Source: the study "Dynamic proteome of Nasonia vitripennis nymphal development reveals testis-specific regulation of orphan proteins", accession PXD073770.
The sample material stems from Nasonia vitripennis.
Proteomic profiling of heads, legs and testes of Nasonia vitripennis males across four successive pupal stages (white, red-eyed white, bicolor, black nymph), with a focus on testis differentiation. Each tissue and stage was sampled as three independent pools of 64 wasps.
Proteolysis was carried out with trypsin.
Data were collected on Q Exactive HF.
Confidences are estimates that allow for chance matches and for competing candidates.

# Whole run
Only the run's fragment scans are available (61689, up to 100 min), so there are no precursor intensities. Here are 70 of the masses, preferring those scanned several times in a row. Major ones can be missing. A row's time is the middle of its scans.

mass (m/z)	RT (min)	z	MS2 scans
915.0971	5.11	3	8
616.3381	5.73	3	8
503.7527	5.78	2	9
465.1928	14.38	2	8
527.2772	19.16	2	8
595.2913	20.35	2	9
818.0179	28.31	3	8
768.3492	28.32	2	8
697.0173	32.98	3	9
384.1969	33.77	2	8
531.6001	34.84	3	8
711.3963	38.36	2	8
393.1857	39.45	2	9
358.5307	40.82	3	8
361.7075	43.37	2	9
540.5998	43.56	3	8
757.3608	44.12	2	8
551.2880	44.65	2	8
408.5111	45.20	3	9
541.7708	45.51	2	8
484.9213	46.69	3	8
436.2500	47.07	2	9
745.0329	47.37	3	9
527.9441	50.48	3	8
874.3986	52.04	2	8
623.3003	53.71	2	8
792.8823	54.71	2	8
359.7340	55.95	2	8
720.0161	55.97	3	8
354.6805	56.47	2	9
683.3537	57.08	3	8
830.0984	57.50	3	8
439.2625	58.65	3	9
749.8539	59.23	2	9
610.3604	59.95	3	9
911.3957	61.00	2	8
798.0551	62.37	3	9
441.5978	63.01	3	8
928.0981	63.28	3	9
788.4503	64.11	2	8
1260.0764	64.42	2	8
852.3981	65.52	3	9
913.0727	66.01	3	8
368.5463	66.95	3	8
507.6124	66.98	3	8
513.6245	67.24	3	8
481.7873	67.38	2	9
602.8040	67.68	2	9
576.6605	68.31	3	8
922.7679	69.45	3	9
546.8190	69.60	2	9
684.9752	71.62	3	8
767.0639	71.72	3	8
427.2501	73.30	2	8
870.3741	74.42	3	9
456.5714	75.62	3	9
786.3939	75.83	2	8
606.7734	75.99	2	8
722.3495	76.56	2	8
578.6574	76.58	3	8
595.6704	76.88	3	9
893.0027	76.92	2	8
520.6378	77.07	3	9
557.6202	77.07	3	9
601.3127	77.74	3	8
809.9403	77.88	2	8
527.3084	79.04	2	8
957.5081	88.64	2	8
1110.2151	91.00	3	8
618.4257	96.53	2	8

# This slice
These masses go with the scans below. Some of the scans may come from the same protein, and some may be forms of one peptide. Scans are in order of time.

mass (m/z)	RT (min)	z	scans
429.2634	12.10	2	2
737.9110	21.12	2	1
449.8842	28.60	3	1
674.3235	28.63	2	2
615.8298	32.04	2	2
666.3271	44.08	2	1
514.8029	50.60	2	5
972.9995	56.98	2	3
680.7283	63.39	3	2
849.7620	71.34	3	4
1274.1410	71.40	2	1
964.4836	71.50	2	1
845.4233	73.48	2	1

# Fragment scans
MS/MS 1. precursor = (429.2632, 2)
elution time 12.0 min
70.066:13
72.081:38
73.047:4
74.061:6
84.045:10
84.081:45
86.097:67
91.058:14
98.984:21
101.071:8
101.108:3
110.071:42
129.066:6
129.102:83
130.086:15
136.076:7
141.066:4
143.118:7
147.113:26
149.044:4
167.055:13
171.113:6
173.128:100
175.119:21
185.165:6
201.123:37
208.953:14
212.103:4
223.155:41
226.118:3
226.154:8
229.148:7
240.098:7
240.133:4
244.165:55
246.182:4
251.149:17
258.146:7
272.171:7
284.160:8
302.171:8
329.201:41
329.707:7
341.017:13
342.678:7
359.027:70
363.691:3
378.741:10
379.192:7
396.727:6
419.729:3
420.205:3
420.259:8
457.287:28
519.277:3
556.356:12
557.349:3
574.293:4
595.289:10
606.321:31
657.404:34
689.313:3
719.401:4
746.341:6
Peak identities: 175.119 (y1 +R), 272.171 (y2 +P), 457.287 (y4 +KG), 229.148 (y4^2), 556.356 (y5 +V), 657.404 (y6 +T), 378.741 (y7^2 +V), 201.123 (b2 +TV), 302.171 (b3 +T), 284.160 (b3-H2O), 74.061 (a1), 173.128 (a2), 420.259 (precursor-H2O^2), 70.066 (imm. P), 72.081 (imm. V), 84.081 (imm. K-NH3), 101.108 (imm. K)
Possible sequences:
#1 TVTVKGPR	0.99

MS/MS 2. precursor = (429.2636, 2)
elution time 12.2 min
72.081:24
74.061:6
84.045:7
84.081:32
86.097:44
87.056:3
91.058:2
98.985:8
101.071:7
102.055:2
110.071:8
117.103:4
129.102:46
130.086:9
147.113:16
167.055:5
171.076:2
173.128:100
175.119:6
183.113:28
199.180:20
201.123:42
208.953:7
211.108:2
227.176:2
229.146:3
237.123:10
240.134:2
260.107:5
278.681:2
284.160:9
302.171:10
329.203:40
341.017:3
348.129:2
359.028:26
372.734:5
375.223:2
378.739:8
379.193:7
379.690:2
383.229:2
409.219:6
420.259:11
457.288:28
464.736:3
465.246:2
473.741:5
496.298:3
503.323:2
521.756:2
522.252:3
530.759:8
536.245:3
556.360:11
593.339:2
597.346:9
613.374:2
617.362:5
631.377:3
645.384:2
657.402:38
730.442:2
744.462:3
Same precursor as scan 1 and at about the same time. Shared peaks include scan 1's b2, b3, y1, y4, y4^2, y5, y6 and y7^2.
Peak identities: 175.119 (y1 +R), 457.288 (y4 +KGP), 229.146 (y4^2), 556.360 (y5 +V), 278.681 (y5^2), 657.402 (y6 +T), 329.203 (y6^2), 378.739 (y7^2 +V), 201.123 (b2 +TV), 302.171 (b3 +T), 183.113 (b2-H2O), 284.160 (b3-H2O), 383.229 (b4-H2O), 74.061 (a1), 173.128 (a2), 420.259 (precursor-H2O^2), 72.081 (imm. V), 84.081 (imm. K-NH3)
Possible sequences:
#1 TVTVKGPR	0.99

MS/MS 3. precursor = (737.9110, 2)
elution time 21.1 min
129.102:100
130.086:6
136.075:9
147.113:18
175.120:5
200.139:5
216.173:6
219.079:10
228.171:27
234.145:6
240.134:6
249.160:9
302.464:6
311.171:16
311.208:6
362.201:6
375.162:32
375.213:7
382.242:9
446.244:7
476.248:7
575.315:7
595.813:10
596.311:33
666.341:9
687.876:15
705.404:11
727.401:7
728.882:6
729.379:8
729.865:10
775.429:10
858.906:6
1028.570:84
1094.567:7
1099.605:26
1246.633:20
Peak identities: 147.113 (y1 +K), 362.201 (y3 +SQ), 476.248 (y4 +N), 575.315 (y5 +V), 775.429 (y7 +TV), 1028.570 (y10 +PGV), 1099.605 (y11 +A), 1246.633 (y12 +M(+15.99)), 687.876 (y13^2 +K), 228.171 (b2 +VK), 375.213 (b3 +M(+15.99)), 446.244 (b4 +A), 129.102 (y1-H2O), 130.086 (y1-NH3), 311.208 (b3-CH4SO), 382.242 (b4-CH4SO), 705.404 (precursor-CH4SO^2), 728.882 (precursor-NH3^2), 219.079 (M(+15.99)A internal), 729.379 (precursor-NH3^2 13C)
Possible sequences:
#1 VKM(+15.99)APGVTVVNSQK at M+1	0.99

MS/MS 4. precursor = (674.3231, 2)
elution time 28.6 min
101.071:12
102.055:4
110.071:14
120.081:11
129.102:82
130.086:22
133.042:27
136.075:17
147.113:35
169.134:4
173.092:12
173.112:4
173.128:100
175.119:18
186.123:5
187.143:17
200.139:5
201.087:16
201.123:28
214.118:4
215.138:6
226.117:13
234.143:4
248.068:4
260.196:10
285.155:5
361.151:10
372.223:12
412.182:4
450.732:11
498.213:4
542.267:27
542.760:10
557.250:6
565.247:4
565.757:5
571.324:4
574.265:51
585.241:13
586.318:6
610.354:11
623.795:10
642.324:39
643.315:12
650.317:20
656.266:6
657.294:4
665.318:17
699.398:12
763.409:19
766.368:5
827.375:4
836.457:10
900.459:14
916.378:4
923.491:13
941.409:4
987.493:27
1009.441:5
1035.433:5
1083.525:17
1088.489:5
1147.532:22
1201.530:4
Peak identities: 147.113 (y1 +K), 260.196 (y2 +L), 650.317 (y5 +ENM(+15.99)), 763.409 (y6 +I), 900.459 (y7 +H), 450.732 (y7^2), 987.493 (y8 +S), 1147.532 (y9 +C(+57.02)), 574.265 (y9^2), 623.795 (y10^2 +V), 201.123 (b2 +TV), 361.151 (b3 +C(+57.02)), 585.241 (b5 +SH), 827.375 (b7 +IE), 941.409 (b8 +N), 1201.530 (b10 +M(+15.99)L), 129.102 (y1-H2O), 130.086 (y1-NH3), 586.318 (y5-CH4SO), 699.398 (y6-CH4SO), 836.457 (y7-CH4SO), 923.491 (y8-CH4SO), 1083.525 (y9-CH4SO), 542.267 (y9-CH4SO^2), 565.757 (y9-NH3^2), 173.128 (a2), 557.250 (a5), 642.324 (precursor-CH4SO^2), 665.318 (precursor-H2O^2), 248.068 (C(+57.02)S internal), 498.213 (C(+57.02)SHI internal), 102.055 (imm. E), 110.071 (imm. H), 133.042 (imm. C(cam))
Possible sequences:
#1 TVC(+57.02)SHIENM(+15.99)LK	0.99

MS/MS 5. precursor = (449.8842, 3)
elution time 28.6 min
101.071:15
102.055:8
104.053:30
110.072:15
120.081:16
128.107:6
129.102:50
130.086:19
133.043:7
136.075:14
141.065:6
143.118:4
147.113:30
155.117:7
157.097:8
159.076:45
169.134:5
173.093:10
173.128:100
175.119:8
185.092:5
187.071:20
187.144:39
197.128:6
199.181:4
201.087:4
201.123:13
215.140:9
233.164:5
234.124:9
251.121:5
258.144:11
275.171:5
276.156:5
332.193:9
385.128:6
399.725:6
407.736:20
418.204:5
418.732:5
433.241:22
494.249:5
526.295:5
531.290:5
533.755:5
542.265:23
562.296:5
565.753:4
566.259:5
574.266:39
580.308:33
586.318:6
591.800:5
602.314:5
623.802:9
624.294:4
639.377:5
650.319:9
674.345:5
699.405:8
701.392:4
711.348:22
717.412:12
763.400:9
Same neutral mass as scan 4, at another charge and at about the same time. Recurring here: that scan's b2, y1, y5, y6, y9^2 and y10^2.
Peak identities: 147.113 (y1 +K), 650.319 (y5), 763.400 (y6 +I), 494.249 (y8^2 +SH), 574.266 (y9^2 +C(+57.02)), 623.802 (y10^2 +V), 201.123 (b2 +TV), 129.102 (y1-H2O), 130.086 (y1-NH3), 586.318 (y5-CH4SO), 699.405 (y6-CH4SO), 542.265 (y9-CH4SO^2), 565.753 (y9-NH3^2), 591.800 (y10-CH4SO^2), 173.128 (a2), 385.128 (C(+57.02)SH internal), 102.055 (imm. E), 104.053 (imm. M), 110.072 (imm. H), 133.043 (imm. C(cam)), 566.259 (y9-NH3^2 13C)
Possible sequences:
#1 TVC(+57.02)SHIENM(+15.99)LK	0.99
Looks chimeric with: DAMFTGQK (2+), giving 187.071 (b2), 275.171 (y2), 332.193 (y3), 433.241 (y4), 580.308 (y5), 711.348 (y6)

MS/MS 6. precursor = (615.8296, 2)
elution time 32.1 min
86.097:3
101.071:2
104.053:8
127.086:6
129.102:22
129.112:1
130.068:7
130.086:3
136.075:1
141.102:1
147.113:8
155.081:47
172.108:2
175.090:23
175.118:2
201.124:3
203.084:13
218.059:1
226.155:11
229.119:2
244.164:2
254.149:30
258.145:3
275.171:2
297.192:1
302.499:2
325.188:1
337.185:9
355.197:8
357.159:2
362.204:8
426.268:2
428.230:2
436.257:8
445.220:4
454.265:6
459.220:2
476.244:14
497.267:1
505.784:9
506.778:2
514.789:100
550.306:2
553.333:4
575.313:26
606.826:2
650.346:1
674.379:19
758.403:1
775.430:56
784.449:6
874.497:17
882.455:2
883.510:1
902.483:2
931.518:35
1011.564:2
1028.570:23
Peak identities: 147.113 (y1 +K), 275.171 (y2 +Q), 362.204 (y3 +S), 476.244 (y4 +N), 575.313 (y5 +V), 674.379 (y6 +V), 775.430 (y7 +T), 874.497 (y8 +V), 931.518 (y9 +G), 1028.570 (y10 +P), 514.789 (y10^2), 550.306 (y11^2 +A), 203.084 (b2 +MA), 357.159 (b4 +PG), 129.102 (y1-H2O), 130.086 (y1-NH3), 258.145 (y2-NH3), 459.220 (y4-NH3), 758.403 (y7-NH3), 505.784 (y10-H2O^2), 175.090 (a2), 606.826 (precursor-H2O^2), 127.086 (PG-CO internal), 155.081 (PG internal), 201.124 (VT internal), 254.149 (PGV internal), 325.188 (APGV internal), 355.197 (PGVT internal), 454.265 (PGVTV internal), 553.333 (PGVTVV internal), 101.071 (imm. Q), 104.053 (imm. M)
Possible sequences:
#1 MAPGVTVVNSQK	0.99

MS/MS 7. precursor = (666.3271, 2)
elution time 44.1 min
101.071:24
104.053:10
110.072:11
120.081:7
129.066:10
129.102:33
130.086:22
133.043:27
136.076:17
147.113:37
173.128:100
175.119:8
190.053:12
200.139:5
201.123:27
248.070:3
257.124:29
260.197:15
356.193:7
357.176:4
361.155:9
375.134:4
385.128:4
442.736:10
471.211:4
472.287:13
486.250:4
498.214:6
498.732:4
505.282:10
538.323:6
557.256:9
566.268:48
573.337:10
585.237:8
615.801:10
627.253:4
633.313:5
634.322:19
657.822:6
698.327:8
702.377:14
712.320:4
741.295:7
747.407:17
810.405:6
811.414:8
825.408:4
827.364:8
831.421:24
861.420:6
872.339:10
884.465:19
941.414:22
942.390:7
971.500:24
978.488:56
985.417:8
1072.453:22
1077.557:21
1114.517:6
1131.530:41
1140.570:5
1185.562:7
Relative to scan 5, the neutral mass is about 15.99 Da lighter. Recurring here: that scan's b2 and y1. Moved by the same mass, divided by the ion's charge: scan 5's y5 to 634.322, y6 to 747.407, y8^2 to 486.250, y9^2 to 566.268, y10^2 to 615.801.
Peak identities: 147.113 (y1 +K), 260.197 (y2 +L), 505.282 (y4 +NM), 634.322 (y5 +E), 747.407 (y6 +I), 884.465 (y7 +H), 442.736 (y7^2), 971.500 (y8 +S), 486.250 (y8^2), 1131.530 (y9 +C(+57.02)), 566.268 (y9^2), 615.801 (y10^2 +V), 201.123 (b2 +TV), 361.155 (b3 +C(+57.02)), 698.327 (b6 +SHI), 827.364 (b7 +E), 941.414 (b8 +N), 471.211 (b8^2), 1072.453 (b9 +M), 129.102 (y1-H2O), 130.086 (y1-NH3), 173.128 (a2), 248.070 (C(+57.02)S internal), 357.176 (IEN internal), 375.134 (ENM internal), 385.128 (C(+57.02)SH internal), 498.214 (C(+57.02)SHI internal), 104.053 (imm. M), 110.072 (imm. H), 133.043 (imm. C(cam))
Possible sequences:
#1 TVC(+57.02)SHIENMLK	0.99

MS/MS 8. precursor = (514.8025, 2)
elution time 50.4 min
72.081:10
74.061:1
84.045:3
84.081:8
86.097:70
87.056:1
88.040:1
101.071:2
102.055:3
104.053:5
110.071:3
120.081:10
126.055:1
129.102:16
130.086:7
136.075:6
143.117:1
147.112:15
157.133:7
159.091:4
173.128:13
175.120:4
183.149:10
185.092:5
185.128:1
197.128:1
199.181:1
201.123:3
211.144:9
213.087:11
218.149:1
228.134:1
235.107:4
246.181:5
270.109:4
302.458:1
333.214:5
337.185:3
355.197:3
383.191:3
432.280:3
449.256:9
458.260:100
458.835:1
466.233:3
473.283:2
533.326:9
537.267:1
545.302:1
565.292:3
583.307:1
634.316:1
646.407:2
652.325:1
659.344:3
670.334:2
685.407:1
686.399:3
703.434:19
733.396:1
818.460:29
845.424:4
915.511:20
Peak identities: 147.112 (y1 +K), 246.181 (y2 +V), 333.214 (y3 +S), 432.280 (y4 +V), 533.326 (y5 +T), 646.407 (y6 +L), 703.434 (y7 +G), 818.460 (y8 +D), 915.511 (y9 +P), 458.260 (y9^2), 211.144 (b2 +IP), 383.191 (b4 +DG), 129.102 (y1-H2O), 130.086 (y1-NH3), 449.256 (y9-H2O^2), 183.149 (a2), 355.197 (a4), 173.128 (TV-CO internal), 185.092 (PD-CO internal), 201.123 (TV internal), 213.087 (PD internal), 270.109 (PDG internal), 583.307 (PDGLTV internal), 72.081 (imm. V), 74.061 (imm. T), 84.081 (imm. K-NH3), 86.097 (imm. L/I), 88.040 (imm. D)
Possible sequences:
#1 IPDGLTVSVK	0.99

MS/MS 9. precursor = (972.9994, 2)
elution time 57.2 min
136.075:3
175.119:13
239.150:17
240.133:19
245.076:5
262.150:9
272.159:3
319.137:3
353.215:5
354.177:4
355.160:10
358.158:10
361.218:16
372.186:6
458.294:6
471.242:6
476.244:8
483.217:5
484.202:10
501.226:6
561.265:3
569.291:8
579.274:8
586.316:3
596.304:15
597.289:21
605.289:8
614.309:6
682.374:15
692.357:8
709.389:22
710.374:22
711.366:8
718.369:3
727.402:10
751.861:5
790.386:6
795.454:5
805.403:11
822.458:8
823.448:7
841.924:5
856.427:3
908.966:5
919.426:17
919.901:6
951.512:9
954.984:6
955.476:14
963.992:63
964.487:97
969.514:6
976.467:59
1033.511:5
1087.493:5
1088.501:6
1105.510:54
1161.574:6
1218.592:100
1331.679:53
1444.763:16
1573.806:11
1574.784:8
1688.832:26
Peak identities: 175.119 (y1 +R), 262.150 (y2 +S), 361.218 (y3 +V), 476.244 (y4 +D), 605.289 (y5 +E), 718.369 (y6 +L), 805.403 (y7 +S), 976.467 (y9 +GN), 1105.510 (y10 +E), 1218.592 (y11 +L), 1331.679 (y12 +I), 1444.763 (y13 +L), 1573.806 (y14 +E), 1688.832 (y15 +D), 908.966 (y16^2 +K), 372.186 (b3 +QKD), 501.226 (b4 +E), 614.309 (b5 +L), 727.402 (b6 +I), 969.514 (b8 +LE), 1087.493 (y10-H2O), 239.150 (b2-H2O), 240.133 (b2-NH3), 354.177 (b3-H2O), 355.160 (b3-NH3), 483.217 (b4-H2O), 484.202 (b4-NH3), 596.304 (b5-H2O), 597.289 (b5-NH3), 709.389 (b6-H2O), 710.374 (b6-NH3), 823.448 (b7-NH3), 951.512 (b8-H2O), 586.316 (a5), 963.992 (precursor-H2O^2), 964.487 (precursor-NH3^2), 245.076 (DE internal), 358.158 (DEL internal), 471.242 (DELI internal), 1088.501 (y10-H2O 13C)
Possible sequences:
#1 QKDELILEGNSLEDVSR	0.99

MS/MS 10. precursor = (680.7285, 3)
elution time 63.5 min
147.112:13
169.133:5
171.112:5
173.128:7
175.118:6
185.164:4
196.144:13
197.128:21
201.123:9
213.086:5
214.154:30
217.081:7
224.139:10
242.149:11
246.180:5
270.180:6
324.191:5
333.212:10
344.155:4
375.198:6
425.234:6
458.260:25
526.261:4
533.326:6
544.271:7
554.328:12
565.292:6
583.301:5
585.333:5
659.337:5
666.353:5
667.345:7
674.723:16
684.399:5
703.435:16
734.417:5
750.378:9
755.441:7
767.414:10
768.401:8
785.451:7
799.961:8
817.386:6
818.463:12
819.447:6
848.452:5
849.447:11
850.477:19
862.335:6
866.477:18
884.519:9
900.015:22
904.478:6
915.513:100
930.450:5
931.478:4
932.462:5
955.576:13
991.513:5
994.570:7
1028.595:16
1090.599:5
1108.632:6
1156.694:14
Relative to scan 8, the neutral mass is about 1011.57 Da heavier. The peaks in common include scan 8's y1, y2, y3, y5, y7, y8, y9 and y9^2.
Peak identities: 147.112 (y1 +K), 246.180 (y2 +V), 333.212 (y3 +S), 533.326 (y5 +TV), 703.435 (y7 +GL), 818.463 (y8 +D), 915.513 (y9 +P), 458.260 (y9^2), 1028.595 (y10 +I), 1156.694 (y11 +K), 799.961 (y15^2), 850.477 (y16^2 +T), 900.015 (y17^2 +V), 242.149 (b2 +QI), 734.417 (y14-NH3^2), 224.139 (b2-H2O), 324.191 (b3-NH3), 425.234 (b4-NH3), 666.353 (b6-H2O), 667.345 (b6-NH3), 767.414 (b7-H2O), 866.477 (b8-H2O), 994.570 (b9-H2O), 1108.632 (b10-NH3), 554.328 (b10-H2O^2), 214.154 (a2), 674.723 (precursor-H2O^3), 171.112 (GL internal), 173.128 (VT-CO internal), 201.123 (VT internal), 213.086 (PD internal), 344.155 (TNQ internal)
Possible sequences:
#1 QIVTNQTVKIPDGLTVSVK	0.99

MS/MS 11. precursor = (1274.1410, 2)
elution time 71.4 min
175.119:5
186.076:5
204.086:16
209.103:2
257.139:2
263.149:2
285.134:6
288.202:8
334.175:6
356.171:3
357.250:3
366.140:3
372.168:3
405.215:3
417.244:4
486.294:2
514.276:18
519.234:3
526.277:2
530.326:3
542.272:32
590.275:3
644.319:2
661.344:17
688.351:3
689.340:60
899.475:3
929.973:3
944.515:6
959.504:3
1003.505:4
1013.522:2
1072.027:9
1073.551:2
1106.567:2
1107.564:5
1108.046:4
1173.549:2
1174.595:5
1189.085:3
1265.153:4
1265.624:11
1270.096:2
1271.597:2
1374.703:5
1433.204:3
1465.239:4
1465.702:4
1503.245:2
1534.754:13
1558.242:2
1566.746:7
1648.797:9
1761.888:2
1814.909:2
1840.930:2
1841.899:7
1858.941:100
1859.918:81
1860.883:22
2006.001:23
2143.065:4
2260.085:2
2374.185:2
Peak identities: 175.119 (y1 +R), 288.202 (y2 +I), 417.244 (y3 +E), 530.326 (y4 +I), 944.515 (y8), 1073.551 (y9 +E), 1174.595 (y10 +T), 1374.703 (y12 +VT), 1534.754 (y13 +C(+57.02)), 1648.797 (y14 +N), 1761.888 (y15 +I), 1858.941 (y16 +P), 929.973 (y16^2), 2006.001 (y17 +F), 1003.505 (y17^2), 2143.065 (y18 +H), 1072.027 (y18^2), 1107.564 (y19^2 +A), 1189.085 (y20^2 +Y), 334.175 (b3 +AVY), 405.215 (b4 +A), 542.272 (b5 +H), 689.340 (b6 +F), 899.475 (b8 +PI), 1013.522 (b9 +N), 1173.549 (b10 +C(+57.02)), 2260.085 (b20), 1840.930 (y16-H2O), 1841.899 (y16-NH3), 514.276 (a5), 661.344 (a6), 1265.624 (precursor-NH3^2), 209.103 (AH internal), 257.139 (HF-CO internal), 285.134 (HF internal), 356.171 (AHF internal), 372.168 (YAH internal), 519.234 (YAHF internal)
Possible sequences:
#1 AVYAHFPINC(+57.02)VTTENNSVIEIR	0.99

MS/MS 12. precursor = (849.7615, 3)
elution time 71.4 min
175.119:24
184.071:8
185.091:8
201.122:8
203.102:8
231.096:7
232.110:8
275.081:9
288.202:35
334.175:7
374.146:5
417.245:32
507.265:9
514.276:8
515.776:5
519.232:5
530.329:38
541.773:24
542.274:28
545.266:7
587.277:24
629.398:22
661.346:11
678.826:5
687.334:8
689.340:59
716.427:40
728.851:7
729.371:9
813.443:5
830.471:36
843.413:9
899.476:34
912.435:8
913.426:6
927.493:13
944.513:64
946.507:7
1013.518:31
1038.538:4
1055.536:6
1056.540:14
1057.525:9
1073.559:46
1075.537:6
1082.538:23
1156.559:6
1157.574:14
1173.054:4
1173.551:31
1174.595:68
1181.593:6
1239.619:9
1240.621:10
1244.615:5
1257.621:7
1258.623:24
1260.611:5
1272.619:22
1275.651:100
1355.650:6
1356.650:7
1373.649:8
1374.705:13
The same neutral mass as scan 11, at another charge and at about the same time. Recurring here: scan 11's y1, y2, y3, y4, y8, y9, y10 and y12.
Peak identities: 175.119 (y1 +R), 288.202 (y2 +I), 417.245 (y3 +E), 530.329 (y4 +I), 629.398 (y5 +V), 716.427 (y6 +S), 830.471 (y7 +N), 944.513 (y8 +N), 1073.559 (y9 +E), 1174.595 (y10 +T), 1275.651 (y11 +T), 1374.705 (y12 +V), 334.175 (b3 +AVY), 542.274 (b5 +AH), 689.340 (b6 +F), 899.476 (b8 +PI), 1013.518 (b9 +N), 507.265 (b9^2), 1173.551 (b10 +C(+57.02)), 587.277 (b10^2), 1272.619 (b11 +V), 1373.649 (b12 +T), 687.334 (b12^2), 813.443 (y7-NH3), 927.493 (y8-NH3), 1055.536 (y9-H2O), 1056.540 (y9-NH3), 1157.574 (y10-NH3), 1258.623 (y11-NH3), 1355.650 (b12-H2O), 1356.650 (b12-NH3), 678.826 (b12-NH3^2), 728.851 (b13-H2O^2), 514.276 (a5), 661.346 (a6), 1244.615 (a11), 185.091 (TT-H2O internal), 201.122 (VT internal), 203.102 (TT internal), 231.096 (TE internal), 275.081 (NC(+57.02) internal), 374.146 (NC(+57.02)V internal), 519.232 (YAHF internal)
Possible sequences:
#1 AVYAHFPINC(+57.02)VTTENNSVIEIR	0.99

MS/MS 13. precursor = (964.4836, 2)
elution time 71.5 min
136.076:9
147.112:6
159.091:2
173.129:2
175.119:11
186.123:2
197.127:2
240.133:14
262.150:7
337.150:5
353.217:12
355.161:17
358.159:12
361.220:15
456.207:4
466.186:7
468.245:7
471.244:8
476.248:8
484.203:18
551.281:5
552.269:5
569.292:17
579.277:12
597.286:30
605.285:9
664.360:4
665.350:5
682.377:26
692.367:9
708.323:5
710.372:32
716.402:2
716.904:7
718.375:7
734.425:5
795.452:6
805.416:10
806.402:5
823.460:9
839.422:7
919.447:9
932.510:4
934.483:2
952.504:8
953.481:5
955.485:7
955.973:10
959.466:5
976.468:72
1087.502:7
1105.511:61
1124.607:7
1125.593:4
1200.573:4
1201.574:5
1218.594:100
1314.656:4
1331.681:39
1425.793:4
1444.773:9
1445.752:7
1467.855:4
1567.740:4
Relative to scan 9, this peptide measures about 17.03 Da lighter. Recurring here: that scan's y4, y5, y6, y9, y10, y11, y12 and y13. Moved by the same mass: that scan's b3 to 355.161, b4 to 484.203, b5 to 597.286, b6 to 710.372, b8 to 952.504.
Peak identities: 175.119 (y1 +R), 262.150 (y2 +S), 361.220 (y3 +V), 476.248 (y4 +D), 605.285 (y5 +E), 718.375 (y6 +L), 919.447 (y8 +NS), 976.468 (y9 +G), 1105.511 (y10 +E), 1218.594 (y11 +L), 1331.681 (y12 +I), 1444.773 (y13 +L), 240.133 (b2 +(-17.03)-QK), 355.161 (b3 +D), 484.203 (b4 +E), 597.286 (b5 +L), 710.372 (b6 +I), 823.460 (b7 +L), 952.504 (b8 +E), 1567.740 (b14), 1087.502 (y10-H2O), 1200.573 (y11-H2O), 1201.574 (y11-NH3), 1314.656 (y12-NH3), 337.150 (b3-H2O), 466.186 (b4-H2O), 579.277 (b5-H2O), 692.367 (b6-H2O), 934.483 (b8-H2O), 468.245 (b8-NH3^2), 456.207 (a4), 569.292 (a5), 682.377 (a6), 955.485 (precursor-H2O^2), 955.973 (precursor-NH3^2), 358.159 (DEL internal), 471.244 (DELI internal)
Possible sequences:
#1 (-17.03)-QKDELILEGNSLEDVSR	0.99

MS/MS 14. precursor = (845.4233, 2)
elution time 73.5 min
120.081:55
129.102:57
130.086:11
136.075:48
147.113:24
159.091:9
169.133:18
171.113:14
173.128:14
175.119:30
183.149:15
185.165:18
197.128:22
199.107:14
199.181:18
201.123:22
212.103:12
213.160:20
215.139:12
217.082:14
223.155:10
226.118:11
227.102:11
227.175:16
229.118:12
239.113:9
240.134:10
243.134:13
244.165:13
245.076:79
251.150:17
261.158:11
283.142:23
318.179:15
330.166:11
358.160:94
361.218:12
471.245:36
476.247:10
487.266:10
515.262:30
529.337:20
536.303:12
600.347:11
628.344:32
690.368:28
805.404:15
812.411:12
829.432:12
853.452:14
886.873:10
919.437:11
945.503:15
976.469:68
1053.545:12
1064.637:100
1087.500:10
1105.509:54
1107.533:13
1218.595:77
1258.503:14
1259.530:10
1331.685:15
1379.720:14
Peak identities: 175.119 (y1 +R), 361.218 (y3 +VS), 476.247 (y4 +D), 805.404 (y7 +SLE), 919.437 (y8 +N), 976.469 (y9 +G), 1105.509 (y10 +E), 1218.595 (y11 +L), 1331.685 (y12 +I), 245.076 (b2 +DE), 358.160 (b3 +L), 471.245 (b4 +I), 1087.500 (y10-H2O), 217.082 (a2), 330.166 (a3)
Possible sequences:
#1 DELILEGNSLEDVSR at M+1	0.99

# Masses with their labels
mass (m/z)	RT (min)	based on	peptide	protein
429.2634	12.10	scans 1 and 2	TVTVKGPR	Large ribosomal subunit protein uL6 (A0A7M7TBN8)
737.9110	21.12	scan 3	VKM(+15.99)APGVTVVNSQK at M+1	Large ribosomal subunit protein uL6 (A0A7M7TBN8)
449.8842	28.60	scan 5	TVC(+57.02)SHIENM(+15.99)LK	Large ribosomal subunit protein uL6 (A0A7M7TBN8)
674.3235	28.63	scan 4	TVC(+57.02)SHIENM(+15.99)LK	Large ribosomal subunit protein uL6 (A0A7M7TBN8)
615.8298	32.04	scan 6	MAPGVTVVNSQK	Large ribosomal subunit protein uL6 (A0A7M7TBN8)
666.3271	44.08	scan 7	TVC(+57.02)SHIENMLK	Large ribosomal subunit protein uL6 (A0A7M7TBN8)
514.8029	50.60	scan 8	IPDGLTVSVK	Large ribosomal subunit protein uL6 (A0A7M7TBN8)
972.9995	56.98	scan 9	QKDELILEGNSLEDVSR	Large ribosomal subunit protein uL6 (A0A7M7TBN8)
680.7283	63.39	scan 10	QIVTNQTVKIPDGLTVSVK	Large ribosomal subunit protein uL6 (A0A7M7TBN8)
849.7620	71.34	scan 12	AVYAHFPINC(+57.02)VTTENNSVIEIR	Large ribosomal subunit protein uL6 (A0A7M7TBN8)
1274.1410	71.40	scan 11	AVYAHFPINC(+57.02)VTTENNSVIEIR	Large ribosomal subunit protein uL6 (A0A7M7TBN8)
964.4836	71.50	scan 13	(-17.03)-QKDELILEGNSLEDVSR	Large ribosomal subunit protein uL6 (A0A7M7TBN8)
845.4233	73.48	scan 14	DELILEGNSLEDVSR at M+1	Large ribosomal subunit protein uL6 (A0A7M7TBN8)

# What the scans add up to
- Scans 1, 2, 3, 4, 5, 6, 7, 8, 9, 10, 11, 12, 13 and 14: 9 peptides of Large ribosomal subunit protein uL6 (A0A7M7TBN8). These scans cover residues 3-21, 24-31, 70-80, 92-113 and 124-154 of its 190 residues.